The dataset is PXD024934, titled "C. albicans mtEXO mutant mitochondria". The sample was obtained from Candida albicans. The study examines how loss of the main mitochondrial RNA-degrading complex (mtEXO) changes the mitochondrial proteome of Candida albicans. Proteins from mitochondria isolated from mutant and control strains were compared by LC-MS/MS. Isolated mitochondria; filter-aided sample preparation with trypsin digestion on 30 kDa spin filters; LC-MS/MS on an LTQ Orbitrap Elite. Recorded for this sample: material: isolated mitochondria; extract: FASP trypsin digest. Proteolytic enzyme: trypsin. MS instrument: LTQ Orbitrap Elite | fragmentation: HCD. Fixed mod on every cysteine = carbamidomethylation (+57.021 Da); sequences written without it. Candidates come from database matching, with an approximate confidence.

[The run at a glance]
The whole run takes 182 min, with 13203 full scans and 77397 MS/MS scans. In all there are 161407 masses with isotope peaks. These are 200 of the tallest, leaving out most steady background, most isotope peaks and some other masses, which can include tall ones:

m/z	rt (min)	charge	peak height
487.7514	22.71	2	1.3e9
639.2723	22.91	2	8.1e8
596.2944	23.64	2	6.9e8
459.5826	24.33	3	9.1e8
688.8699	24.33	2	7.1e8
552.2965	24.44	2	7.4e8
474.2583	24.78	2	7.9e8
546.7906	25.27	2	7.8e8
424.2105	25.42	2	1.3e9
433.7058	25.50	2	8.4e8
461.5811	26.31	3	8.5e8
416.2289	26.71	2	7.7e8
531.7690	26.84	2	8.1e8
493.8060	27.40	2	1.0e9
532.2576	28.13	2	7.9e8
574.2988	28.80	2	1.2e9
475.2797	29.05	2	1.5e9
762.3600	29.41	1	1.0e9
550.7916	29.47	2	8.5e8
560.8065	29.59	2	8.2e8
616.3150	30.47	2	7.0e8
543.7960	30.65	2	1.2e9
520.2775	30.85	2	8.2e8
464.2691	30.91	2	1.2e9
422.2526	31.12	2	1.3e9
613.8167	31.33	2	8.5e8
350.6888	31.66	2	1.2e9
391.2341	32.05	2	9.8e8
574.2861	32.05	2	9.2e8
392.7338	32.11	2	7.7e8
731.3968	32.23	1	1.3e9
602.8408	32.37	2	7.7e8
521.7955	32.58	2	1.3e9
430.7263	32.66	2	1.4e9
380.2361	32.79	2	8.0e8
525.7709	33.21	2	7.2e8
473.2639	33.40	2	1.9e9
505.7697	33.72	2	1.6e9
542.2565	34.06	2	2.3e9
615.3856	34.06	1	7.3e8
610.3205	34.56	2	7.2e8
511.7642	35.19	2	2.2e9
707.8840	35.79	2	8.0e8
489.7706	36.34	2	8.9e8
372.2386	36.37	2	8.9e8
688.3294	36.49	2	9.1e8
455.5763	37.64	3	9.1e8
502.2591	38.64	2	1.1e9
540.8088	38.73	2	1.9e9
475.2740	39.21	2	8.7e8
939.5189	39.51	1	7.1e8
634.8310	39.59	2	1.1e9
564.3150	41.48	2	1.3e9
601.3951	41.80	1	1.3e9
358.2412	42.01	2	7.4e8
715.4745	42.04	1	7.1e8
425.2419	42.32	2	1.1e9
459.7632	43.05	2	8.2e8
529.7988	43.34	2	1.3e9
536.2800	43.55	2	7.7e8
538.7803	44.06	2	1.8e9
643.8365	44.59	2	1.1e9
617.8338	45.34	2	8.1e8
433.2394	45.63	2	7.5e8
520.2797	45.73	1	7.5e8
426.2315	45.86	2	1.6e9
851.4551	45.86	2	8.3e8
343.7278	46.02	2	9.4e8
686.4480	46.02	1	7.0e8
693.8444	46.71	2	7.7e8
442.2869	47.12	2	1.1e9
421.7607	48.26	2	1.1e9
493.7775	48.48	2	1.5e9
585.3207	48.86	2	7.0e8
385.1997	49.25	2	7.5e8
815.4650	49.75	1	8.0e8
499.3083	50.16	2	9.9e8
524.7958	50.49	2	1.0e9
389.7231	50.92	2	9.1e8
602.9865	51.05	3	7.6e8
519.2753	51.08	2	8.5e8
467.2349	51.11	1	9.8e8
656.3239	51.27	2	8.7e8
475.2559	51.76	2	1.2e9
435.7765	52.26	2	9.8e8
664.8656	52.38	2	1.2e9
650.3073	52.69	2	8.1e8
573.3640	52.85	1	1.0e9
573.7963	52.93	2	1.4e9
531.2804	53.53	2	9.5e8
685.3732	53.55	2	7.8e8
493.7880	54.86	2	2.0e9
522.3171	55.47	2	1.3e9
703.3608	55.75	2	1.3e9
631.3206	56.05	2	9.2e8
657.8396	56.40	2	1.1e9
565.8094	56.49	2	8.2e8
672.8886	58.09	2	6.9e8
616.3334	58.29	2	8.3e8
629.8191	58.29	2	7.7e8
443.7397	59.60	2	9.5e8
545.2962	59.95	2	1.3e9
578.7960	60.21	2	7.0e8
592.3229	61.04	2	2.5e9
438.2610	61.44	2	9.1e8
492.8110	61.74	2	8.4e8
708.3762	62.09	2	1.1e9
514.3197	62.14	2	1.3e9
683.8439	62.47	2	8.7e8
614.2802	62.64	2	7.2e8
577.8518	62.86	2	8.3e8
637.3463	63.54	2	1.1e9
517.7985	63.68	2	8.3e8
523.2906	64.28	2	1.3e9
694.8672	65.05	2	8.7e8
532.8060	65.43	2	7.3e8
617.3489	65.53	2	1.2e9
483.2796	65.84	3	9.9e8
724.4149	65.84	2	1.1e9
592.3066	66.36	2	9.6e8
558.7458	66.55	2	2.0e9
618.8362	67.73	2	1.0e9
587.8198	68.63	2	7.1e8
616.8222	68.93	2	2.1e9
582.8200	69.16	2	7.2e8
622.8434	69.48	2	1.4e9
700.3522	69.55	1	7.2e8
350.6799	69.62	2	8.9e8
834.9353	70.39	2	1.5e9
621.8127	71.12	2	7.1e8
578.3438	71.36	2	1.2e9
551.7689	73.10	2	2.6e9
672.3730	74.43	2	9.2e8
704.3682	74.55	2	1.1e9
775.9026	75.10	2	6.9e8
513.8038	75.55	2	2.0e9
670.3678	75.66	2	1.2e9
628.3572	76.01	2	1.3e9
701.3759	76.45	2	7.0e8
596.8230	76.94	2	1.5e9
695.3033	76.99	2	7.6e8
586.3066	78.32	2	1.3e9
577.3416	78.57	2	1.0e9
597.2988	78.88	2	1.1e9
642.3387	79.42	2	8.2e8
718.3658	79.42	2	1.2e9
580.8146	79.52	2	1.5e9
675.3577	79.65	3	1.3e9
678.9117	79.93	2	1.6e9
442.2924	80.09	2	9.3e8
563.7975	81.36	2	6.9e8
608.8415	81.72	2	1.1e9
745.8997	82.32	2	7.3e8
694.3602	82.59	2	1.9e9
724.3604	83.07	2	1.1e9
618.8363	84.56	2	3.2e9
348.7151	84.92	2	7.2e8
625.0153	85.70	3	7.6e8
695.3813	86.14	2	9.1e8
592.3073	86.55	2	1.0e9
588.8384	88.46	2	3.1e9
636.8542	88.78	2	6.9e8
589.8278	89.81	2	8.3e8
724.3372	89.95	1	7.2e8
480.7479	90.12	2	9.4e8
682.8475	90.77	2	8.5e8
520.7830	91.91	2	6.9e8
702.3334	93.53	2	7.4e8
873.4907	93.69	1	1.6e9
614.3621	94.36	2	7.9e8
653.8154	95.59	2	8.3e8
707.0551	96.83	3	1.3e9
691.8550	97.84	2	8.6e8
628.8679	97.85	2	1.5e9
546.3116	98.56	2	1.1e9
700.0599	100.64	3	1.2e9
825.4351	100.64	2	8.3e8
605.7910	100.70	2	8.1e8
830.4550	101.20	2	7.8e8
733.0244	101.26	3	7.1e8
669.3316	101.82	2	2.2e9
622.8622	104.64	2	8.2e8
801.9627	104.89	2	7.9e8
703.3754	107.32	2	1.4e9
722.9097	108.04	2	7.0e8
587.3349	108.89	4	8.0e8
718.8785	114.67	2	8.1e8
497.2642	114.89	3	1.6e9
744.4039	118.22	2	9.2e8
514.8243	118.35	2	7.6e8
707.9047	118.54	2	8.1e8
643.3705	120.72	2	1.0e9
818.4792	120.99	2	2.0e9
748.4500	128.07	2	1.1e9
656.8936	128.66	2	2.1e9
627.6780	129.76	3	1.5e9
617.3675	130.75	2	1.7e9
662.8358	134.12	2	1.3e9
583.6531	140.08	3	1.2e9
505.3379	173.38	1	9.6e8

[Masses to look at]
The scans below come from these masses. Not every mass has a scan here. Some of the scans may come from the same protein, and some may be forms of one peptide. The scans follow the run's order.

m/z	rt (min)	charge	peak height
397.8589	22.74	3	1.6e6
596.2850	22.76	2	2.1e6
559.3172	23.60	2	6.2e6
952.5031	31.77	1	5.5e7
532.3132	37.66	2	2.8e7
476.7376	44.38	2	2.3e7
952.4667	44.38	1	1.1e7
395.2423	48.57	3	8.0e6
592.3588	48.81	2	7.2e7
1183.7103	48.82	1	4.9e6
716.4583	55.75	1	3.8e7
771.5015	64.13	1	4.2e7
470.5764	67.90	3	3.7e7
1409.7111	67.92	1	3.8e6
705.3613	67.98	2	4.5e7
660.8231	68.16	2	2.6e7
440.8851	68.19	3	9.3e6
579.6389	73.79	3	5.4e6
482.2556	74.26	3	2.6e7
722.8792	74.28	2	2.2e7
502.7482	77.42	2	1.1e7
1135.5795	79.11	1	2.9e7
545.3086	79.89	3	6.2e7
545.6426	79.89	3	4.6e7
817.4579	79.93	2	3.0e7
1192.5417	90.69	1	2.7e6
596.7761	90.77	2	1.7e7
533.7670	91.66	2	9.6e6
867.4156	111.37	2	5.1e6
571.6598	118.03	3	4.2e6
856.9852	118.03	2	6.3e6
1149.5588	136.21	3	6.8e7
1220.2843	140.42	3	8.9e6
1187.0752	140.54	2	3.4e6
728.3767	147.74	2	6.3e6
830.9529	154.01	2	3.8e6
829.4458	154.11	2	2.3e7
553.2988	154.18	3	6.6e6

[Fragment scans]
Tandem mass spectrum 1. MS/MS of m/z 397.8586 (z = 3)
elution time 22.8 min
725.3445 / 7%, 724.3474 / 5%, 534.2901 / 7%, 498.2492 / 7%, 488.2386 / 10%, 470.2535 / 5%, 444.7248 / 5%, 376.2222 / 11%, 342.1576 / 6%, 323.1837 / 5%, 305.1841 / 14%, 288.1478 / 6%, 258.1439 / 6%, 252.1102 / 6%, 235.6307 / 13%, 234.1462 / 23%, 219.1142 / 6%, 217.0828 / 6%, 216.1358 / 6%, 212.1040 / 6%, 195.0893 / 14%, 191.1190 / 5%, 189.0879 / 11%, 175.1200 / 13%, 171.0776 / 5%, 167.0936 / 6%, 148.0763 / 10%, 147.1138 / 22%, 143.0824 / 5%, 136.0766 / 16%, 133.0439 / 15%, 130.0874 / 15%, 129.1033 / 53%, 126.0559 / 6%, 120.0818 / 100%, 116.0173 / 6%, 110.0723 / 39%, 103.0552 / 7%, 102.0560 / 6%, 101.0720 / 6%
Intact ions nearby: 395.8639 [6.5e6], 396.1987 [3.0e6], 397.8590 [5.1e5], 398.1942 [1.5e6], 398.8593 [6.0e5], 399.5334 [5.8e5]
Peak labels: 110.07: immonium H, 120.08: immonium F, 129.10: y1-H2O, 130.09: y1-NH3, 133.04: immonium C(cam), 143.08: internal-AA, 147.11: y1, 167.09: internal-GH-CO, 195.09: internal-GH, 216.14: y2-H2O, 234.15: y2, 252.11: internal-GHG, 305.18: y3, 342.16: b3, 376.22: y4, 470.25: a5, 498.25: b5, 534.29: y6
Ranking: {"FGHGVCGTAASK": "high"}
From: L-methionine (R)-S-oxide reductase (CAALFM_C602800WA, A0A1D8PPZ9)

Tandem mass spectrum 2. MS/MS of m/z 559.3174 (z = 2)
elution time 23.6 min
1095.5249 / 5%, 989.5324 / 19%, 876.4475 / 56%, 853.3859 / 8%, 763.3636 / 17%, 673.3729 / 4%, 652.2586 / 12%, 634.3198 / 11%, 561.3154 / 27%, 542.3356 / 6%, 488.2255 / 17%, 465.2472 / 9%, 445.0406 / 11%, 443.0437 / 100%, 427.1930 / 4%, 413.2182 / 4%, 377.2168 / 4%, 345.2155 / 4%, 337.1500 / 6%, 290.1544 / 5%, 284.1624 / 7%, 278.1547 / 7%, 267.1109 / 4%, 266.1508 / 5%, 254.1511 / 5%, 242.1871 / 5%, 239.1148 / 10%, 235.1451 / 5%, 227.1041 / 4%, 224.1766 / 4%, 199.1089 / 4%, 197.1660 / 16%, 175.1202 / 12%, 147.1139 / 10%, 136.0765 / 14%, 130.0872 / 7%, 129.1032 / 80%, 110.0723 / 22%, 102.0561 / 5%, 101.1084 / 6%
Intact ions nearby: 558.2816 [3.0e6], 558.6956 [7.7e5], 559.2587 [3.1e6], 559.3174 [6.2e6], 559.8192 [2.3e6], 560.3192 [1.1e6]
Peak labels: 101.11: a1, 102.06: immonium E, 175.12: y1, 224.18: b2-H2O, 242.19: b2, 377.22: y3, 634.32: y5, 763.36: y6, 876.45: y7, 989.53: y8
Ranking: {"KILEQETTR": "high"}
From: Sorting nexin-3 (SNX3, Q5A748)

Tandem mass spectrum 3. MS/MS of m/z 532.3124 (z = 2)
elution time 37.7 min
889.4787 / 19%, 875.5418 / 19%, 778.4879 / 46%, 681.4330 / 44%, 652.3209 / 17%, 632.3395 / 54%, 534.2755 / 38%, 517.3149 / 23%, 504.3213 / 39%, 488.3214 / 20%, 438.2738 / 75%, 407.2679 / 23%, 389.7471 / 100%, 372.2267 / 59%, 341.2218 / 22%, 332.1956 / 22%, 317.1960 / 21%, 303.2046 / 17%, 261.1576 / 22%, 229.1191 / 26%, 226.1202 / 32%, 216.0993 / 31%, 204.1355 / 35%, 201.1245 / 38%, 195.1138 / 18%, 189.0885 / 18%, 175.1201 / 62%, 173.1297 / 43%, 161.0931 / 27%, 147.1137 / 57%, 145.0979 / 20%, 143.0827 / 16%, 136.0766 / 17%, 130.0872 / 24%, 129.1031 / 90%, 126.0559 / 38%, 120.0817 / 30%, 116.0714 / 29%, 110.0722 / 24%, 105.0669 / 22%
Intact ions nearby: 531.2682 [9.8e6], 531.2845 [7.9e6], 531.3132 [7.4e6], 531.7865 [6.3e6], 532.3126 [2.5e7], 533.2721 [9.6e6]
Peak labels: 129.10: y1-H2O, 130.09: y1-NH3, 147.11: y1, 161.09: a2, 189.09: b2, 341.22: y6 2+, 372.23: y3, 389.75: y7 2+, 407.27: internal-PPVI, 438.27: y8 2+, 504.32: internal-PPPVI, 681.43: y6, 778.49: y7, 875.54: y8
Ranking: {"STPPPVIPQK": "high"}
From: Cox15p (COX15, A0A1D8PPE8)

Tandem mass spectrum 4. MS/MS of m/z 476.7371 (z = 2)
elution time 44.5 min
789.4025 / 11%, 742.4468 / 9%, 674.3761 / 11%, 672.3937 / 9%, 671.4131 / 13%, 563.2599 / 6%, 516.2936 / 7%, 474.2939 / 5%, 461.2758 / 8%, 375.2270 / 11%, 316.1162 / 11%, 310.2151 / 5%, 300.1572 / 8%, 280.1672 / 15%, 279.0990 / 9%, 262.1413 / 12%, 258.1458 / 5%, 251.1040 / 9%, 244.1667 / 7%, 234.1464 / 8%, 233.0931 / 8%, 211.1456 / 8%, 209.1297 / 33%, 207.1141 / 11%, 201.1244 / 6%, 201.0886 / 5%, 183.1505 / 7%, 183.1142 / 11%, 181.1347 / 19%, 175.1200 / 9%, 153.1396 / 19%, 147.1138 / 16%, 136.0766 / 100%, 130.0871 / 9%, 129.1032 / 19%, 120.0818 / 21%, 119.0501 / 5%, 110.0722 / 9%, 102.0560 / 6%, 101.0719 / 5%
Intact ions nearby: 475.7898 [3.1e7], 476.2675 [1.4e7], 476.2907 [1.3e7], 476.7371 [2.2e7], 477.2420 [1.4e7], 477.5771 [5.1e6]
Peak labels: 102.06: immonium E, 129.10: y1-H2O, 130.09: y1-NH3, 136.08: immonium Y, 147.11: y1, 251.10: a2, 262.14: y2, 279.10: b2, 300.16: internal-AEV, 316.12: internal-DAE, 375.23: y3, 474.29: y4, 674.38: y6, 789.40: y7
Ranking: {"YDAEVLDK": "high"}
From: Large ribosomal subunit protein uL5 (RPL11, A0A1D8PHW1)

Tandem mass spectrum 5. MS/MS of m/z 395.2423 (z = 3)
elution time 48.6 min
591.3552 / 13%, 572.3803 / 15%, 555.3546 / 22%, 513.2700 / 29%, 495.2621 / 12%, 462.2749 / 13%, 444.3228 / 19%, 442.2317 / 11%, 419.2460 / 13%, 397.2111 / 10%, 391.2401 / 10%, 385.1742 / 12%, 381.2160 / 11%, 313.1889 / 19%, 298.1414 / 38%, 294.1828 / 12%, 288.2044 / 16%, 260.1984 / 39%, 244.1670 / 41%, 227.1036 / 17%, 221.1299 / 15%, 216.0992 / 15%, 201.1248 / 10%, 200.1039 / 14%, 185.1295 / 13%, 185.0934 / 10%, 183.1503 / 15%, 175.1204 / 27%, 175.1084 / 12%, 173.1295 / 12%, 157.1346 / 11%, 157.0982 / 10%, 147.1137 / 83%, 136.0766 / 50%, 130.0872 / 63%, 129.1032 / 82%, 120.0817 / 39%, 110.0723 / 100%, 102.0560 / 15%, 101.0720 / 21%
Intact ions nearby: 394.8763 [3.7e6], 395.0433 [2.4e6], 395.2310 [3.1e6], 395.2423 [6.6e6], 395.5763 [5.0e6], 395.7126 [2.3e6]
Peak labels: 101.07: immonium Q, 102.06: immonium E, 129.10: y1-H2O, 130.09: y1-NH3, 147.11: y1, 157.10: b3 2+, 260.20: y2, 298.14: internal-PEA, 313.19: b3, 385.17: internal-SPEA, 397.21: internal-PEAV, 442.23: b4, 444.32: y4, 495.26: b5-H2O, 513.27: b5, 555.35: y5-NH3, 572.38: y5
Ranking: {"KSPEAVQAILK": "high"}
From: Cox15p (COX15, A0A1D8PPE8)

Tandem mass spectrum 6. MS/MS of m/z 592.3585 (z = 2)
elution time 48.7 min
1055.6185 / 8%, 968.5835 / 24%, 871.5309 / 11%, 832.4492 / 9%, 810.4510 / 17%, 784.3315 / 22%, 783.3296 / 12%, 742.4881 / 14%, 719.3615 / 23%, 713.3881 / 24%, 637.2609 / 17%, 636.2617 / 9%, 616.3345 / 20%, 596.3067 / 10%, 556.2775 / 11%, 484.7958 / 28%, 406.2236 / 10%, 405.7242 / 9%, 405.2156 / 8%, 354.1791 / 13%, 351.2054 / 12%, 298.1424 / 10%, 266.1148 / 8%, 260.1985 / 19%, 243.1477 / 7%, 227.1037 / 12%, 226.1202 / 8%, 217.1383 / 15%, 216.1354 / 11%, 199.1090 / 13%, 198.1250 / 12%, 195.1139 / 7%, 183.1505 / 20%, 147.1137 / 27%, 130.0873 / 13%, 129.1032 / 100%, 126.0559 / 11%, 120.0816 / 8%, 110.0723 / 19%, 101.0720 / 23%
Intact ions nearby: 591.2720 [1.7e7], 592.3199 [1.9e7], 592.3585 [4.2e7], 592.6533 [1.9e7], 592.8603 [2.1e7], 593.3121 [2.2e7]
Peak labels: 101.07: immonium Q, 129.10: y1-H2O, 130.09: y1-NH3, 147.11: y1, 198.13: b2-H2O, 199.11: b2-NH3, 216.14: b2, 260.20: y2, 298.14: internal-PEA, 406.22: b8 2+, 484.80: y9 2+, 596.31: internal-PEAVQA, 742.49: y7, 871.53: y8, 968.58: y9, 1055.62: y10
Ranking: {"KSPEAVQAILK": "high"}
From: Cox15p (COX15, A0A1D8PPE8)

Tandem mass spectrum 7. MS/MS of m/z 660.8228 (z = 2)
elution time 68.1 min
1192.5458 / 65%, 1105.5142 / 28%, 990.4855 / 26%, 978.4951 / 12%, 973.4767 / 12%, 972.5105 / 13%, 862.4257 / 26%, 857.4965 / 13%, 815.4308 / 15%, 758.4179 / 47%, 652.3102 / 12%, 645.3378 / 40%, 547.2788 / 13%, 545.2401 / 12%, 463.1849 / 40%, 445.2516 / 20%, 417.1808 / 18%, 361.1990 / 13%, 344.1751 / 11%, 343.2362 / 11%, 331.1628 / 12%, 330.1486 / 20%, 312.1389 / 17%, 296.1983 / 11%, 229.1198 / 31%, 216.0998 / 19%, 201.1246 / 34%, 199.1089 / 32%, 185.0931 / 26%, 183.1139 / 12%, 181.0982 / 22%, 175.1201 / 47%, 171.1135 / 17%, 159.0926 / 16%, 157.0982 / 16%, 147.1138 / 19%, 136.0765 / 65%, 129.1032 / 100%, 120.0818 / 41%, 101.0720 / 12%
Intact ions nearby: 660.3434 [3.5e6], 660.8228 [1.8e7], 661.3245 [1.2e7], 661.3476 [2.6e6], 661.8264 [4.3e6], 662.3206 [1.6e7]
Peak labels: 101.07: immonium Q, 159.09: immonium W, 175.12: y1, 199.11: b2-NH3, 331.16: b3, 344.18: y2-NH3, 361.20: y2, 547.28: y3, 652.31: precursor-NH3 2+, 862.43: y6, 990.49: y7, 1105.51: y8, 1192.55: y9
Ranking: {"KSDQSDLWWR": "high"}
From: Cox15p (COX15, A0A1D8PPE8)

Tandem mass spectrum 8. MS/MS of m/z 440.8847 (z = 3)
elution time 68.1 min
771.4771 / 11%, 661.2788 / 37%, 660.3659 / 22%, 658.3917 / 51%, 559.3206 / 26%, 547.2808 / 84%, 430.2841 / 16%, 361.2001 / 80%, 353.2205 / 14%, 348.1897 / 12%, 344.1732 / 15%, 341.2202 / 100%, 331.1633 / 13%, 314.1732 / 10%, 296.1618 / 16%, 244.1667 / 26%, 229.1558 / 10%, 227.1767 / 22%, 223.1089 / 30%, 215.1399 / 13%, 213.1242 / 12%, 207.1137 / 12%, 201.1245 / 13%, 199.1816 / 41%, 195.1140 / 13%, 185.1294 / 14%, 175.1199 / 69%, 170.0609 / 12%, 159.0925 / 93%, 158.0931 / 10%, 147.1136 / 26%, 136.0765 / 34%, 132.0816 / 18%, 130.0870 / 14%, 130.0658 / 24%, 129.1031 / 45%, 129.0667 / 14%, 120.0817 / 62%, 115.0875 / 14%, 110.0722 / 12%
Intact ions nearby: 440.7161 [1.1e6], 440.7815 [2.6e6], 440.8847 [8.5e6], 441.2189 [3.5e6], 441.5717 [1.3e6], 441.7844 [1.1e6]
The same neutral mass as scan 7, at another charge and at about the same time. Shared peaks include that scan's b3, y1, y2 and y3.
Peak labels: 158.09: y1-NH3, 159.09: immonium W, 175.12: y1, 331.16: b3, 344.17: y2-NH3, 361.20: y2, 547.28: y3, 660.37: y4, 661.28: b6
Ranking: {"KSDQSDLWWR": "high"}
From: Cox15p (COX15, A0A1D8PPE8)

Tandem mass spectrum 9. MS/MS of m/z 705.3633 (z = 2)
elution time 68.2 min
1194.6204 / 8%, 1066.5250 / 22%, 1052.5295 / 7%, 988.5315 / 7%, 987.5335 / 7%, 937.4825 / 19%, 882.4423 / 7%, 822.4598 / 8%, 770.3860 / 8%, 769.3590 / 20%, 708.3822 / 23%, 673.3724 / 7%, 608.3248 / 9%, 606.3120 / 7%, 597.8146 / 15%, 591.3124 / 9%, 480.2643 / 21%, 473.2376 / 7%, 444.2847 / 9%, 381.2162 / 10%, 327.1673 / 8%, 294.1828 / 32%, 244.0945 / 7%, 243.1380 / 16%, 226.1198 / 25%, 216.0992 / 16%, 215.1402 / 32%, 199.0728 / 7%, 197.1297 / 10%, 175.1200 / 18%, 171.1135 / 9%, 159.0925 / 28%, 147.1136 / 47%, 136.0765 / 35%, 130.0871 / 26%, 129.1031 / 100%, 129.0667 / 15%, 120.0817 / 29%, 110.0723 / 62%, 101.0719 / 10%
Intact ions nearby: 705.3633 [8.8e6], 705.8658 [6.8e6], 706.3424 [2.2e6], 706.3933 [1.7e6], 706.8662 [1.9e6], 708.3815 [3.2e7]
Peak labels: 101.07: immonium Q, 120.08: immonium F, 129.10: y1-H2O, 130.09: y1-NH3, 147.11: y1, 159.09: immonium W, 199.07: b2-NH3, 216.10: b2, 294.18: y2, 327.17: b3-NH3, 473.24: b4, 480.26: y3, 597.81: y9 2+, 608.32: y4, 822.46: y6, 937.48: y7, 1066.53: y8, 1194.62: y9
Ranking: {"TNKEDTIQWFK": "high"}
From: Large ribosomal subunit protein uL5 (RPL11, A0A1D8PHW1)

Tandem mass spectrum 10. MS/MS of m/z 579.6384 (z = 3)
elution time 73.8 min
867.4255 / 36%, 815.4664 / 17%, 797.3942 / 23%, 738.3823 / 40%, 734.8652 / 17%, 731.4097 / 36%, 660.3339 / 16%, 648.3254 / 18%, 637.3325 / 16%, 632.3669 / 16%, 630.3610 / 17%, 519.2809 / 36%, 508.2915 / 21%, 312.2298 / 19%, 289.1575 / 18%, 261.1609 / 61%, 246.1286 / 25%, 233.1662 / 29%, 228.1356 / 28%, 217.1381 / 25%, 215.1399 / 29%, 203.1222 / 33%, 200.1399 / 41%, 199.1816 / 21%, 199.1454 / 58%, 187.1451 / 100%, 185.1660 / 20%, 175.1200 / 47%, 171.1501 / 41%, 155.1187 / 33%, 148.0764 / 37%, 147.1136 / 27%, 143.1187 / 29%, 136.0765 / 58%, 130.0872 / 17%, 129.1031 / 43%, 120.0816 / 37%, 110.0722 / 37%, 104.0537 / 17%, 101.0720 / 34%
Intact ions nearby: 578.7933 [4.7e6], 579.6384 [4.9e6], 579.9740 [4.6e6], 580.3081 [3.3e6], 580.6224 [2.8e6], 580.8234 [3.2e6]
Peak labels: 101.07: immonium Q, 110.07: immonium H, 175.12: y1, 187.15: a2, 215.14: b2, 648.33: y11 2+, 660.33: y5, 738.38: b7-H2O, 797.39: y6
Ranking: {"TLNIAQDALHQEVER": "fairly high"}
From: E3 ubiquitin-protein ligase BRE1 (BRE1, Q5A4X0)

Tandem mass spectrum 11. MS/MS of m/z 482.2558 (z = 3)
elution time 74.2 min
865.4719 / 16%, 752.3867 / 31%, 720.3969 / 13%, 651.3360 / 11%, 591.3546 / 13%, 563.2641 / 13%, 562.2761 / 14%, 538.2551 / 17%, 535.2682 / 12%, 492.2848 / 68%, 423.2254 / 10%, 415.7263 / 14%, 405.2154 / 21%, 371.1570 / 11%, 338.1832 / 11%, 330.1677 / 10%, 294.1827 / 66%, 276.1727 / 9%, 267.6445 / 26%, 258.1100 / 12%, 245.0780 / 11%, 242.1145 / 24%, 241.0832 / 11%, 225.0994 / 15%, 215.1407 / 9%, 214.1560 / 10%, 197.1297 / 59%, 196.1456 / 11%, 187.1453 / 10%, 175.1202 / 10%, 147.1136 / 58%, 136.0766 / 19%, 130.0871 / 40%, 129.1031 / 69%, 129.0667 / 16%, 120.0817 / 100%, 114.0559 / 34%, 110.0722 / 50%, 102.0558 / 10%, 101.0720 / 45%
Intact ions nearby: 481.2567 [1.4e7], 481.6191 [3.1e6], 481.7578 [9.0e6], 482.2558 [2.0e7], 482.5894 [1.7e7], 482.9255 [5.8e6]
Peak labels: 101.07: a1, 102.06: immonium E, 110.07: immonium H, 120.08: immonium F, 129.10: y1-H2O, 130.09: y1-NH3, 147.11: y1, 187.15: internal-IT-CO, 197.13: internal-IT-H2O, 214.16: a2, 215.14: internal-IT, 225.10: internal-SH, 245.08: internal-DE, 276.17: y2-H2O, 294.18: y2, 330.17: internal-TLD, 338.18: b3-H2O, 405.22: y3-H2O, 423.23: y3, 538.26: y4, 562.28: b5-H2O, 563.26: b5-NH3, 651.34: y5, 752.39: y6, 865.47: y7
Ranking: {"QLNSHITLDEFK": "high"}
From: Cox15p (COX15, A0A1D8PPE8)

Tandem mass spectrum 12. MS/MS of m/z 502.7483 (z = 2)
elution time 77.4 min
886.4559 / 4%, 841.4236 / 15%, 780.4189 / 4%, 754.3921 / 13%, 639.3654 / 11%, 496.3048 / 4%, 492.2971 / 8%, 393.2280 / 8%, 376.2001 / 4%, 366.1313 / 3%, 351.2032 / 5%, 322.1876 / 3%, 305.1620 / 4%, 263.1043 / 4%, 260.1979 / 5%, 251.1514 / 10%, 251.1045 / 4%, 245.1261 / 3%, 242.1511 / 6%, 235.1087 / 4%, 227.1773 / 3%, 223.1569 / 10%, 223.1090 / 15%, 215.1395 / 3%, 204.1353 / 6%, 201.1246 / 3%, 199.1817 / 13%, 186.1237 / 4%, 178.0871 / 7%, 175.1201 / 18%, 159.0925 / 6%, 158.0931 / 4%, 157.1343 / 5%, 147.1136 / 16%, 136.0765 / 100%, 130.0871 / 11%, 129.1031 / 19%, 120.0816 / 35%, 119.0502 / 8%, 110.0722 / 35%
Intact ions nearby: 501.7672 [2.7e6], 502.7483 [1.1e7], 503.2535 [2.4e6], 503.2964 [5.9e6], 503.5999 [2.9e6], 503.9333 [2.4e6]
Peak labels: 120.08: immonium F, 136.08: immonium Y, 158.09: y1-NH3, 175.12: y1, 223.11: a2, 235.11: internal-DF-CO, 251.10: b2, 263.10: internal-DF, 305.16: y2-NH3, 322.19: y2, 366.13: b3, 376.20: y3-NH3, 393.23: y3, 492.30: y4, 639.37: y5, 754.39: y6, 841.42: y7
Ranking: {"YSDFVAFR": "high"}
From: Sorting nexin-3 (SNX3, Q5A748)

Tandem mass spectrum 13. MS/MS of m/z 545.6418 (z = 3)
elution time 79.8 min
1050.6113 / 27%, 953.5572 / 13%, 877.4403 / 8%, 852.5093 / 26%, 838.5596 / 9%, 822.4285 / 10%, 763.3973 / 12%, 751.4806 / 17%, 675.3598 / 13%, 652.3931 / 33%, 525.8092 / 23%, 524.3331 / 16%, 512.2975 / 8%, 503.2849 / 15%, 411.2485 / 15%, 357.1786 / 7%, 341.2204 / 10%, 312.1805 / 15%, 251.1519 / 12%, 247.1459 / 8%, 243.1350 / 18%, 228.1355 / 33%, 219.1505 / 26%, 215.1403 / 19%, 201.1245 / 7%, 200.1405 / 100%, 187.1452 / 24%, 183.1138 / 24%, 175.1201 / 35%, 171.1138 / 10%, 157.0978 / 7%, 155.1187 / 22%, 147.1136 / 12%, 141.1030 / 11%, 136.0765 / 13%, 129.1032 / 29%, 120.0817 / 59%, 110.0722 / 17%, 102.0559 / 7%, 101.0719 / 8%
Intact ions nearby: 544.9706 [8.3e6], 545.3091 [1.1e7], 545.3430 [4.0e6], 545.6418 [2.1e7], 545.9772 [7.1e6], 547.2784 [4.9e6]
Peak labels: 101.07: immonium Q, 102.06: immonium E, 110.07: immonium H, 175.12: y1, 183.11: internal-TV-H2O, 200.14: a2, 201.12: internal-TV, 215.14: internal-LE-CO, 228.14: b2, 243.14: internal-LE, 312.18: y2, 341.22: b3, 357.18: internal-LEN, 411.25: y3, 524.33: y4, 525.81: y9 2+, 652.39: y5, 852.51: y7, 953.56: y8, 1050.61: y9
Ranking: {"NLLENPTTVQLVHR isolated at M+1": "high"}
From: Cox15p (COX15, A0A1D8PPE8)

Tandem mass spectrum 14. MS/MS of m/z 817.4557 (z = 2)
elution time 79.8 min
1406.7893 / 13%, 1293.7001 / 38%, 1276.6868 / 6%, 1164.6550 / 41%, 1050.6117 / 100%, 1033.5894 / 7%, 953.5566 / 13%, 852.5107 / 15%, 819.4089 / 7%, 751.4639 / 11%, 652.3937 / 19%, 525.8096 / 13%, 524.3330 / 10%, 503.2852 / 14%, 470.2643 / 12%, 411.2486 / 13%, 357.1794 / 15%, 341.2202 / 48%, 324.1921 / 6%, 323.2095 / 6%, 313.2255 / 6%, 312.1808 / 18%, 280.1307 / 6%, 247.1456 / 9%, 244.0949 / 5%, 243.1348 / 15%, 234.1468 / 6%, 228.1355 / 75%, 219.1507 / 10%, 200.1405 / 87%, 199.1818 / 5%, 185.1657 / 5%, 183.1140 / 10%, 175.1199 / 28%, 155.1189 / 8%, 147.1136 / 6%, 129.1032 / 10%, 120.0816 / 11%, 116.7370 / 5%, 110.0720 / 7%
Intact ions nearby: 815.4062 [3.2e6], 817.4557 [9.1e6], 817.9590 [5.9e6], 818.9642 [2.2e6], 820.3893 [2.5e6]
Peak labels: 110.07: immonium H, 175.12: y1, 200.14: a2, 228.14: b2, 243.13: internal-LE, 244.09: internal-EN, 312.18: y2, 313.23: a3, 323.21: b3-H2O, 324.19: b3-NH3, 341.22: b3, 357.18: internal-LEN, 411.25: y3, 470.26: b4, 524.33: y4, 525.81: y9 2+, 652.39: y5, 751.46: y6, 852.51: y7, 953.56: y8, 1033.59: y9-NH3, 1050.61: y9, 1164.66: y10, 1293.70: y11, 1406.79: y12
Ranking: {"NLLENPTTVQLVHR": "high"}
From: Cox15p (COX15, A0A1D8PPE8)

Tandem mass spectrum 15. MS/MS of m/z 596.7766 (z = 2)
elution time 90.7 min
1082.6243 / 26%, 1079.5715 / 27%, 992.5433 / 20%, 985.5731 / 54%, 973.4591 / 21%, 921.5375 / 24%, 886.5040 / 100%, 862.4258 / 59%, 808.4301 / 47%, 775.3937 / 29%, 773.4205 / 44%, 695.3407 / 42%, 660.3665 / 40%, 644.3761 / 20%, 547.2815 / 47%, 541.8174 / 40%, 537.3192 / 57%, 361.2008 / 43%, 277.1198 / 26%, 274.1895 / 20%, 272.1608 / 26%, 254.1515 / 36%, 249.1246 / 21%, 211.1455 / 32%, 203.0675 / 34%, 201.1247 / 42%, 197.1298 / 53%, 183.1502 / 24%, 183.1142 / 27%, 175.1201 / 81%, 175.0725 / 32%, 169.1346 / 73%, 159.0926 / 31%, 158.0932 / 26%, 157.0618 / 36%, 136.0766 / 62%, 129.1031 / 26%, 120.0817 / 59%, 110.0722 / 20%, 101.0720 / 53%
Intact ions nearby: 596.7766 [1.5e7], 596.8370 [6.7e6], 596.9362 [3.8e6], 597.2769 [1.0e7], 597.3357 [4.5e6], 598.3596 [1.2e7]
Relative to scan 7, this peptide measures about 128.09 Da lighter. The peaks in common include that scan's y1, y2, y3 and y6. Moved by the same mass: scan 7's b3 to 203.07 (b2 here).
Peak labels: 101.07: immonium Q, 158.09: y1-NH3, 159.09: immonium W, 175.07: a2, 175.12: y1, 203.07: b2, 361.20: y2, 547.28: y3, 660.37: y4, 775.39: y5, 862.43: y6, 973.46: y7-NH3
Ranking: {"SDQSDLWWR": "high"}
From: Cox15p (COX15, A0A1D8PPE8)
Probably mixed in: ISALIYEEVR (2+, m/z 596.83): 201.12: b2, 272.16: b3, 274.19: y2, 695.34: y5, 808.43: y6, 992.54: y8

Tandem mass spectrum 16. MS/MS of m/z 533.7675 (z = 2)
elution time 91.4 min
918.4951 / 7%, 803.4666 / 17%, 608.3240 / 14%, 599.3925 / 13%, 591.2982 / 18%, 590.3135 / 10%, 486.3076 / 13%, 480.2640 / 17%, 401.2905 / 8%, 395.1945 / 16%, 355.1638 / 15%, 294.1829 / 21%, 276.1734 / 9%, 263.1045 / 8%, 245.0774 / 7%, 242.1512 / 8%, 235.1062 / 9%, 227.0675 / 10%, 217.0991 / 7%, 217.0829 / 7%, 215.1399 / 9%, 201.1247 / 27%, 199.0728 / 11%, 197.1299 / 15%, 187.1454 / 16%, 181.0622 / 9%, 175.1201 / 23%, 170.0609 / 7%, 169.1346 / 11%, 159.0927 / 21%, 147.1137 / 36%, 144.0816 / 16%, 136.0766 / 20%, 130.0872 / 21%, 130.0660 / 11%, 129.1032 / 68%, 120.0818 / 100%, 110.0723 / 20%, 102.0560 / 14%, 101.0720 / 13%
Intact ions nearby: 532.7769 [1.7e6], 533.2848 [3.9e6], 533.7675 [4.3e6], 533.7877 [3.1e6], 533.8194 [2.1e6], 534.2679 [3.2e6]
Relative to scan 9, this peptide measures about 343.19 Da lighter. The peaks in common include scan 9's y1, y2, y3 and y4.
Peak labels: 101.07: immonium Q, 102.06: a1, 120.08: immonium F, 129.10: y1-H2O, 130.09: y1-NH3, 147.11: y1, 159.09: immonium W, 187.15: internal-TI-CO, 197.13: internal-TI-H2O, 215.14: internal-TI, 217.08: a2, 227.07: b2-H2O, 242.15: internal-IQ, 245.08: b2, 276.17: y2-H2O, 294.18: y2, 480.26: y3, 590.31: y4-H2O, 591.30: y4-NH3, 608.32: y4
Ranking: {"EDTIQWFK": "high"}
From: Large ribosomal subunit protein uL5 (RPL11, A0A1D8PHW1)

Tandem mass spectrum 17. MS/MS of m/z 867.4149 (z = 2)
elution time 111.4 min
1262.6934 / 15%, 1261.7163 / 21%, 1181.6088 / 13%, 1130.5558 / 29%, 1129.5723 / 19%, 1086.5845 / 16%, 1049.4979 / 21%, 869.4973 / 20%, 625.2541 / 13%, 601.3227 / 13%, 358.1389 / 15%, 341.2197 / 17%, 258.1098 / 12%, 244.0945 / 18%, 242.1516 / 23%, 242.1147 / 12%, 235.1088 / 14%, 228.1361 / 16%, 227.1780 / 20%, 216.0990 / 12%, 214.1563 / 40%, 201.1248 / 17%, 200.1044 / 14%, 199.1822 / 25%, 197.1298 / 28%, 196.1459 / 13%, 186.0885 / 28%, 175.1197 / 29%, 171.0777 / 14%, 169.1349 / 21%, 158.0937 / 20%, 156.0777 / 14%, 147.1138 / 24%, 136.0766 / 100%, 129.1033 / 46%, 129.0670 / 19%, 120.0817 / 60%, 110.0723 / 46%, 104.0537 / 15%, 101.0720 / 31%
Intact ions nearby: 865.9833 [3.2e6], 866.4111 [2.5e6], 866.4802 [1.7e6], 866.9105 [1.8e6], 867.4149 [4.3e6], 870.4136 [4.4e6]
Peak labels: 101.07: a1, 104.05: immonium M, 120.08: immonium F, 129.10: y1-H2O, 136.08: immonium Y, 147.11: y1, 214.16: a2, 242.15: b2
Ranking: {"QILYQEMFQEYNK": "low"}
From: Uncharacterized protein (CAALFM_C403860CA, Q59LD5), if the peptide is right

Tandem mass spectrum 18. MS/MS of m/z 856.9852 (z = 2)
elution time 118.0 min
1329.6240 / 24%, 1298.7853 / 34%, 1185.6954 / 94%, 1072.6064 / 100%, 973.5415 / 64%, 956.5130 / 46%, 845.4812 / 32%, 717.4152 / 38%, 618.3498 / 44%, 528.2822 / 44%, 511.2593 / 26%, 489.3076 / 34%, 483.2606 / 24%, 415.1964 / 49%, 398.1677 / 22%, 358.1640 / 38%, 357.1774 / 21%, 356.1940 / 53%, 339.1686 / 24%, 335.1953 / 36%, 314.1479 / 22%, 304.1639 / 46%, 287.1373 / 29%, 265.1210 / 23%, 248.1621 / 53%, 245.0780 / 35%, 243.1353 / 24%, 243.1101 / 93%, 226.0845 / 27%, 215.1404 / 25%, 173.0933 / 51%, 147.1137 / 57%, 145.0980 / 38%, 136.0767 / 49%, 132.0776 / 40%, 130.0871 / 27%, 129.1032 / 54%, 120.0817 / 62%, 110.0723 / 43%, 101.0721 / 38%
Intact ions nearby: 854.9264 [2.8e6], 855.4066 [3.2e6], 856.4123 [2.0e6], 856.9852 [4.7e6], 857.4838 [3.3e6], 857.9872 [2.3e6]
Peak labels: 101.07: immonium Q, 129.10: y1-H2O, 130.09: y1-NH3, 145.10: a2, 147.11: y1, 173.09: b2, 215.14: internal-LT, 243.11: internal-NQ, 248.16: y2, 287.14: b3, 314.15: internal-ANQ, 339.17: internal-QVE-H2O, 356.19: internal-NQL, 357.18: internal-QVE, 398.17: b4-NH3, 415.20: b4, 489.31: y4, 511.26: b5-NH3, 528.28: b5, 618.35: y5, 717.42: y6, 845.48: y7, 956.51: y8-NH3, 973.54: y8, 1072.61: y9, 1185.70: y10, 1298.79: y11
Ranking: {"TANQLLVQQVEQLTK": "high"}
From: E3 ubiquitin-protein ligase BRE1 (BRE1, Q5A4X0)

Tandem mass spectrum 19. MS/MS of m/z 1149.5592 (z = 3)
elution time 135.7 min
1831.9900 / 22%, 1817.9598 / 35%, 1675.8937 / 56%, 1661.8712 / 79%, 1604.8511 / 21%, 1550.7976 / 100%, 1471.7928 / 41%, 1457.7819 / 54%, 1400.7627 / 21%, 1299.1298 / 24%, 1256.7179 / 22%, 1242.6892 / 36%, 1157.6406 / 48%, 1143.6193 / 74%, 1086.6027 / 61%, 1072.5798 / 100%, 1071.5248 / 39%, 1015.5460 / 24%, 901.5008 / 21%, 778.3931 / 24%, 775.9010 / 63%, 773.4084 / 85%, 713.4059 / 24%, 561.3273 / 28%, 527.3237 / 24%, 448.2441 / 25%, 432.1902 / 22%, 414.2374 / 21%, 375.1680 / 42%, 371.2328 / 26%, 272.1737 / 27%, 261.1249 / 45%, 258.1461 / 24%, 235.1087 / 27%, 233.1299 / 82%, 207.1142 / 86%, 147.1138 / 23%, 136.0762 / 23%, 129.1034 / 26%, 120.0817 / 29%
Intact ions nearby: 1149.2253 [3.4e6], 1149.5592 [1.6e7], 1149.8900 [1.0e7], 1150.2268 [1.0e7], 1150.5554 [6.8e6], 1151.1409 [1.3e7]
Peak labels: no ion series assigned
Ranking: unknown

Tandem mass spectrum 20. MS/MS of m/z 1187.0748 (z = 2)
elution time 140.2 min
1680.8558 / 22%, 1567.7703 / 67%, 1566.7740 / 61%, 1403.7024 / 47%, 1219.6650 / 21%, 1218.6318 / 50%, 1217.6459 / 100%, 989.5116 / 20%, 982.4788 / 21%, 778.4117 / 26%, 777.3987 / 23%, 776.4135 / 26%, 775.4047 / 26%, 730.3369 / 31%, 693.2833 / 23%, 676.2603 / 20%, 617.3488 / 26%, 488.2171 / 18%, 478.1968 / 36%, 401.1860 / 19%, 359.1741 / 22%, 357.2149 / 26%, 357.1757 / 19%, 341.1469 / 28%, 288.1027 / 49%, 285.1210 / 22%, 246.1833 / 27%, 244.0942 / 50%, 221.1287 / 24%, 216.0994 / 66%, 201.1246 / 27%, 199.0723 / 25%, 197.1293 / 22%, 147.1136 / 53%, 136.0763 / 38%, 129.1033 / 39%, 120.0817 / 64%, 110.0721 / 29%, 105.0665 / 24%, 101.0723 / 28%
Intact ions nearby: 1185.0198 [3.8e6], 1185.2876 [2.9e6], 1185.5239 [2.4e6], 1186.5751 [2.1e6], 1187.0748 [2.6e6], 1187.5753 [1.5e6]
Peak labels: 101.07: immonium Q, 120.08: immonium F, 129.10: y1-H2O, 136.08: immonium Y, 147.11: y1, 199.07: b2-NH3, 216.10: b2, 244.09: internal-NE, 246.18: y2, 285.12: b3-H2O, 341.15: internal-PEN, 357.18: internal-NEI, 357.21: y3-H2O, 478.20: internal-SFNE, 488.22: internal-PENF, 617.35: y5, 676.26: b6-NH3, 693.28: b6, 1217.65: y10, 1403.70: y12, 1566.77: y13, 1567.77: y13 13C
Ranking: {"SQSFNEIYGEPENFLEIEVK isolated at M+1": "fairly high"}
From: Sorting nexin-3 (SNX3, Q5A748)

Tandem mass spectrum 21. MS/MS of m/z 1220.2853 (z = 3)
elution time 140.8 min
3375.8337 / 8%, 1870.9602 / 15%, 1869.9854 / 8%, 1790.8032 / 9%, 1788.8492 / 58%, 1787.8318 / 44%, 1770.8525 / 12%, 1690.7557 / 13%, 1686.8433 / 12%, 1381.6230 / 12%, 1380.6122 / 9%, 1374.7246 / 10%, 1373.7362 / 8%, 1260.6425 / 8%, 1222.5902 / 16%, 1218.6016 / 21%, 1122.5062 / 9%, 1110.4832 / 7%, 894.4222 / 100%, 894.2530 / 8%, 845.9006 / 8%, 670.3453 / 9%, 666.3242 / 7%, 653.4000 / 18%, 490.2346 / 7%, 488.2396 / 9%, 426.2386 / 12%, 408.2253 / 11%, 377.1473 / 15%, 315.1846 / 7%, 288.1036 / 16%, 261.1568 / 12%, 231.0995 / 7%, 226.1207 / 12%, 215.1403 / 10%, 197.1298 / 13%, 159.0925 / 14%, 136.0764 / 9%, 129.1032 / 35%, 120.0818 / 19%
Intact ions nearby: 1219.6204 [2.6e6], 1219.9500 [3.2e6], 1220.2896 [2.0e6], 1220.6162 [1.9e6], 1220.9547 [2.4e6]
Peak labels: 120.08: immonium F, 129.10: y1-H2O, 159.09: immonium W, 197.13: b2-H2O, 215.14: b2, 231.10: internal-TE, 261.16: y2, 315.18: internal-WK, 408.23: y3, 426.24: internal-PVTGA, 488.24: b5, 666.32: y5, 670.35: b7-H2O, 845.90: y13 2+, 894.42: y14 2+, 1110.48: y8, 1690.76: y13, 1787.83: y14, 1788.85: y14 13C, 1869.99: b18
Ranking: {"LTESGLSITEWKPVTGAVPPLNQQEWEEEFNK isolated at M+2": "low"}
From: Cox15p (COX15, A0A1D8PPE8), if the peptide is right

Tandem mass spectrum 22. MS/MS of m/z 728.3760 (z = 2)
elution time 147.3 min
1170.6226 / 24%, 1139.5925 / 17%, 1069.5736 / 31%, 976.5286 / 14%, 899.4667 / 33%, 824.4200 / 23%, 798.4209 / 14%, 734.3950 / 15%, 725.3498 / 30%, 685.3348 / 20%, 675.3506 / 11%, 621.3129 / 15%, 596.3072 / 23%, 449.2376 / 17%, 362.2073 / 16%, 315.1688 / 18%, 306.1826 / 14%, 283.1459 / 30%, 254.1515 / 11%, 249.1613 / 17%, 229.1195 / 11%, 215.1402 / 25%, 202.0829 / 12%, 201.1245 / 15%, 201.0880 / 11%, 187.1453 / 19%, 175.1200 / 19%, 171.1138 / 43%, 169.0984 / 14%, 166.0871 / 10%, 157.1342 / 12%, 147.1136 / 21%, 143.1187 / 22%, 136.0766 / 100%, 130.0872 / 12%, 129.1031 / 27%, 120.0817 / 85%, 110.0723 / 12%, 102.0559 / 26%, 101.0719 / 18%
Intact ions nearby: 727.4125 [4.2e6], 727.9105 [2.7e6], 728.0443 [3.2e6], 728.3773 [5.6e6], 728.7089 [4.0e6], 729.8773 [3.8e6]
Peak labels: 102.06: immonium E, 120.08: immonium F, 136.08: immonium Y, 175.12: y1, 202.08: b2, 315.17: b3, 621.31: y5, 734.40: y6, 976.53: y8, 1139.59: y9
Ranking: {"NSLYELLANFNR isolated at M+2": "fairly high"}
From: Pyridoxal 5'-phosphate synthase (CAALFM_C502140CA, Q5AGF9)

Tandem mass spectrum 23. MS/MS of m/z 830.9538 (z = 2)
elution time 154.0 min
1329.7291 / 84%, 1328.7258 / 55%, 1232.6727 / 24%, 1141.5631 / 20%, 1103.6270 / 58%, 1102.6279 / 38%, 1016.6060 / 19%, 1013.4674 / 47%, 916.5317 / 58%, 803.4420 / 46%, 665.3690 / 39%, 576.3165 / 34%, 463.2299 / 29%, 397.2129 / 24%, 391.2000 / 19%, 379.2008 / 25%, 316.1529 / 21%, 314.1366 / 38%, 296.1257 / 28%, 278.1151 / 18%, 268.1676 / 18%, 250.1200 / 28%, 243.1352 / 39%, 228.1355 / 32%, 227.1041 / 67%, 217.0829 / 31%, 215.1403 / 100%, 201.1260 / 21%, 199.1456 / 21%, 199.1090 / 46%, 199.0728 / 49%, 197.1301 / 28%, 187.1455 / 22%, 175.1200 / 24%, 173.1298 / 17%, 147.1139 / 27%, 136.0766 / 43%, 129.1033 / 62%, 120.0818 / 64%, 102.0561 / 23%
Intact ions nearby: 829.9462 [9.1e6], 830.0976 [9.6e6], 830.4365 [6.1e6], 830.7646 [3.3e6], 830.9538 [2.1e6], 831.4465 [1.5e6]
Peak labels: 102.06: a1, 175.12: y1, 199.07: b2-H2O, 217.08: b2, 296.13: internal-PES-H2O, 314.14: internal-PES, 316.15: internal-ESV, 463.23: y4, 576.32: y5, 803.44: y7, 916.53: y8, 1102.63: y10, 1103.63: y10 13C, 1328.73: y12, 1329.73: y12 13C
Ranking: {"ESLPESVLNLLNSSR isolated at M+3": "high"}
From: Pyridoxal 5'-phosphate synthase (CAALFM_C502140CA, Q5AGF9)

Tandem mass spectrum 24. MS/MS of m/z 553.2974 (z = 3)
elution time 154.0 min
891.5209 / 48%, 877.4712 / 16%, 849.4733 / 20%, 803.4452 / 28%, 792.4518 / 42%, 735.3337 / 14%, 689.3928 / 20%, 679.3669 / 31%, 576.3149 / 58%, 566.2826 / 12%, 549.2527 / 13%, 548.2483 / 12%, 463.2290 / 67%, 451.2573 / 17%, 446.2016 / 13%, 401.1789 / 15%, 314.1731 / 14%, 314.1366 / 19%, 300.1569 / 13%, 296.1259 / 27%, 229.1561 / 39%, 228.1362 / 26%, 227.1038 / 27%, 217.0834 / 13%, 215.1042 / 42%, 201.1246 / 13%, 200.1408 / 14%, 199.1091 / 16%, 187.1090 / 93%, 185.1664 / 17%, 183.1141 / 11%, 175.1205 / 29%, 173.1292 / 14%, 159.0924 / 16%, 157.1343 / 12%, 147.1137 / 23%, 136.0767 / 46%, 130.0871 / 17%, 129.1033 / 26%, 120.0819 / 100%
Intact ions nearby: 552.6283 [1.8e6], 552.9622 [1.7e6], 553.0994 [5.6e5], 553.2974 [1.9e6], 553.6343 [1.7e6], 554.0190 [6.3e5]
Peak labels: 175.12: y1, 217.08: b2, 296.13: internal-PES-H2O, 314.14: internal-PES, 446.20: y4-NH3, 463.23: y4, 576.31: y5, 689.39: y6, 803.45: y7
Ranking: {"ESLPESVLNLLNSSR": "fairly high"}
From: Pyridoxal 5'-phosphate synthase (CAALFM_C502140CA, Q5AGF9)

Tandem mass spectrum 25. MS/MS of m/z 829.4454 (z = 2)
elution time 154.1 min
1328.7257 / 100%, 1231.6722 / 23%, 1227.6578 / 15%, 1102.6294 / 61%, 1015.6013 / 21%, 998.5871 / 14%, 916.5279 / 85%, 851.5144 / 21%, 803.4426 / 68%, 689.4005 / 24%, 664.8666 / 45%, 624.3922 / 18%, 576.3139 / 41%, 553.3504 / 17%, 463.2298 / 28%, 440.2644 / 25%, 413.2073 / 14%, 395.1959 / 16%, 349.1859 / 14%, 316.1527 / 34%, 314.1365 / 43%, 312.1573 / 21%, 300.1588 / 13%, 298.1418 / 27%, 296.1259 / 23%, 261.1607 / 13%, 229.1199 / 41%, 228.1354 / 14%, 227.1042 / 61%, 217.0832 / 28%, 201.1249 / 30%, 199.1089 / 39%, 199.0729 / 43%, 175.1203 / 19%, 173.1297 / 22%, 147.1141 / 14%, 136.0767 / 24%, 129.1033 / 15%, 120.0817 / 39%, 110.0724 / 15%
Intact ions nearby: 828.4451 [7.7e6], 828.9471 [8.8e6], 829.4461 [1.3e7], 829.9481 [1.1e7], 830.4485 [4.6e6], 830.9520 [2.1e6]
Same neutral mass as scan 24, at another charge and at about the same time. Shared peaks include scan 24's b2, y1, y4, y5, y6 and y7.
Peak labels: 173.13: internal-SL-CO, 175.12: y1, 199.07: b2-H2O, 199.11: internal-PE-CO, 201.12: internal-SL, 217.08: b2, 227.10: internal-PE, 228.14: internal-LN, 296.13: internal-PES-H2O, 298.14: internal-ESV-H2O, 312.16: b3-H2O, 314.14: internal-PES, 316.15: internal-ESV, 349.19: y3, 413.21: internal-PESV, 463.23: y4, 576.31: y5, 664.87: y12 2+, 689.40: y6, 803.44: y7, 916.53: y8, 1015.60: y9, 1102.63: y10, 1231.67: y11, 1328.73: y12
Ranking: {"ESLPESVLNLLNSSR": "high"}
From: Pyridoxal 5'-phosphate synthase (CAALFM_C502140CA, Q5AGF9)

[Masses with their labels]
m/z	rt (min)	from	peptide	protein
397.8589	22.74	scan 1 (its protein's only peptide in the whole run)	FGHGVCGTAASK	L-methionine (R)-S-oxide reductase (A0A1D8PPZ9) (rests on one peptide)
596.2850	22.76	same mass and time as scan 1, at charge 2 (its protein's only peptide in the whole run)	FGHGVCGTAASK	L-methionine (R)-S-oxide reductase (A0A1D8PPZ9) (rests on one peptide)
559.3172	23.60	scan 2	KILEQETTR	SNX3
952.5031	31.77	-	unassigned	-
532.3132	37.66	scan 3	STPPPVIPQK	COX15
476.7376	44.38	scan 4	YDAEVLDK	RPL11
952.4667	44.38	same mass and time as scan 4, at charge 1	YDAEVLDK	RPL11
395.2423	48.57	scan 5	KSPEAVQAILK	COX15
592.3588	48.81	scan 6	KSPEAVQAILK	COX15
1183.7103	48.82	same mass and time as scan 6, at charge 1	KSPEAVQAILK	COX15
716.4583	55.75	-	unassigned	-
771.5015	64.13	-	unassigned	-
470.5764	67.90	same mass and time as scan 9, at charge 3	TNKEDTIQWFK	RPL11
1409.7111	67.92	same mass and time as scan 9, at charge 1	TNKEDTIQWFK	RPL11
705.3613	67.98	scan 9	TNKEDTIQWFK	RPL11
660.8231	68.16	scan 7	KSDQSDLWWR	COX15
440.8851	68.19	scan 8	KSDQSDLWWR	COX15
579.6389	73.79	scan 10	TLNIAQDALHQEVER	BRE1
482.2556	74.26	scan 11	QLNSHITLDEFK	COX15
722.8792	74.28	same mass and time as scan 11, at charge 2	QLNSHITLDEFK	COX15
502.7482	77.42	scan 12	YSDFVAFR	SNX3
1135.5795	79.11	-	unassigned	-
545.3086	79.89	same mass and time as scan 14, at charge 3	NLLENPTTVQLVHR	COX15
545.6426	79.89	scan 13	NLLENPTTVQLVHR isolated at M+1	COX15
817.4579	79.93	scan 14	NLLENPTTVQLVHR	COX15
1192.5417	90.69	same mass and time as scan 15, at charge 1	SDQSDLWWR	COX15
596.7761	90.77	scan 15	SDQSDLWWR	COX15
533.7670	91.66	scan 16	EDTIQWFK	RPL11
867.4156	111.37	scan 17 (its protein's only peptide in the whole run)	QILYQEMFQEYNK (uncertain)	Uncharacterized protein (Q59LD5), if the peptide is right (rests on one peptide)
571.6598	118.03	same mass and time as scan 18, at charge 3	TANQLLVQQVEQLTK	BRE1
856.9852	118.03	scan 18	TANQLLVQQVEQLTK	BRE1
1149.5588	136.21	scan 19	unassigned	-
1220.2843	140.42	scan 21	LTESGLSITEWKPVTGAVPPLNQQEWEEEFNK isolated at M+2 (uncertain)	COX15, if the peptide is right
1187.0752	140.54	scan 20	SQSFNEIYGEPENFLEIEVK isolated at M+1	SNX3
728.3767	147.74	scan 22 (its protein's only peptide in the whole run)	NSLYELLANFNR isolated at M+2	Pyridoxal 5'-phosphate synthase (Q5AGF9) (rests on one peptide)
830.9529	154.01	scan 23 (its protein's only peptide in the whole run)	ESLPESVLNLLNSSR isolated at M+3	Pyridoxal 5'-phosphate synthase (Q5AGF9) (rests on one peptide)
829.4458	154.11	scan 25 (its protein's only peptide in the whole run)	ESLPESVLNLLNSSR	Pyridoxal 5'-phosphate synthase (Q5AGF9) (rests on one peptide)
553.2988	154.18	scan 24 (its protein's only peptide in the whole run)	ESLPESVLNLLNSSR	Pyridoxal 5'-phosphate synthase (Q5AGF9) (rests on one peptide)

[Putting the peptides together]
- Scans 2, 12 and 20: 3 peptides of Sorting nexin-3 (SNX3, Q5A748). These scans cover residues 20-39 and 76-92 of its 157 residues.
- Scans 3, 5, 6, 7, 8, 11, 13, 14 and 15: 6 peptides of Cox15p (COX15, A0A1D8PPE8). These scans cover residues 77-86, 151-162, 277-287 and 352-375 of its 479 residues. Scan 21 may belong here too.
- Scans 4, 9 and 16: 3 peptides of Large ribosomal subunit protein uL5 (RPL11, A0A1D8PHW1). These scans cover residues 154-164 and 167-174 of its 174 residues.
- Scans 10 and 18: 2 peptides of E3 ubiquitin-protein ligase BRE1 (BRE1, Q5A4X0). These scans cover residues 245-259 and 547-561 of its 681 residues.
- Scans 22, 23, 24 and 25: 2 peptides of Pyridoxal 5'-phosphate synthase (CAALFM_C502140CA, Q5AGF9). These scans cover residues 5-19 and 97-108 of its 183 residues.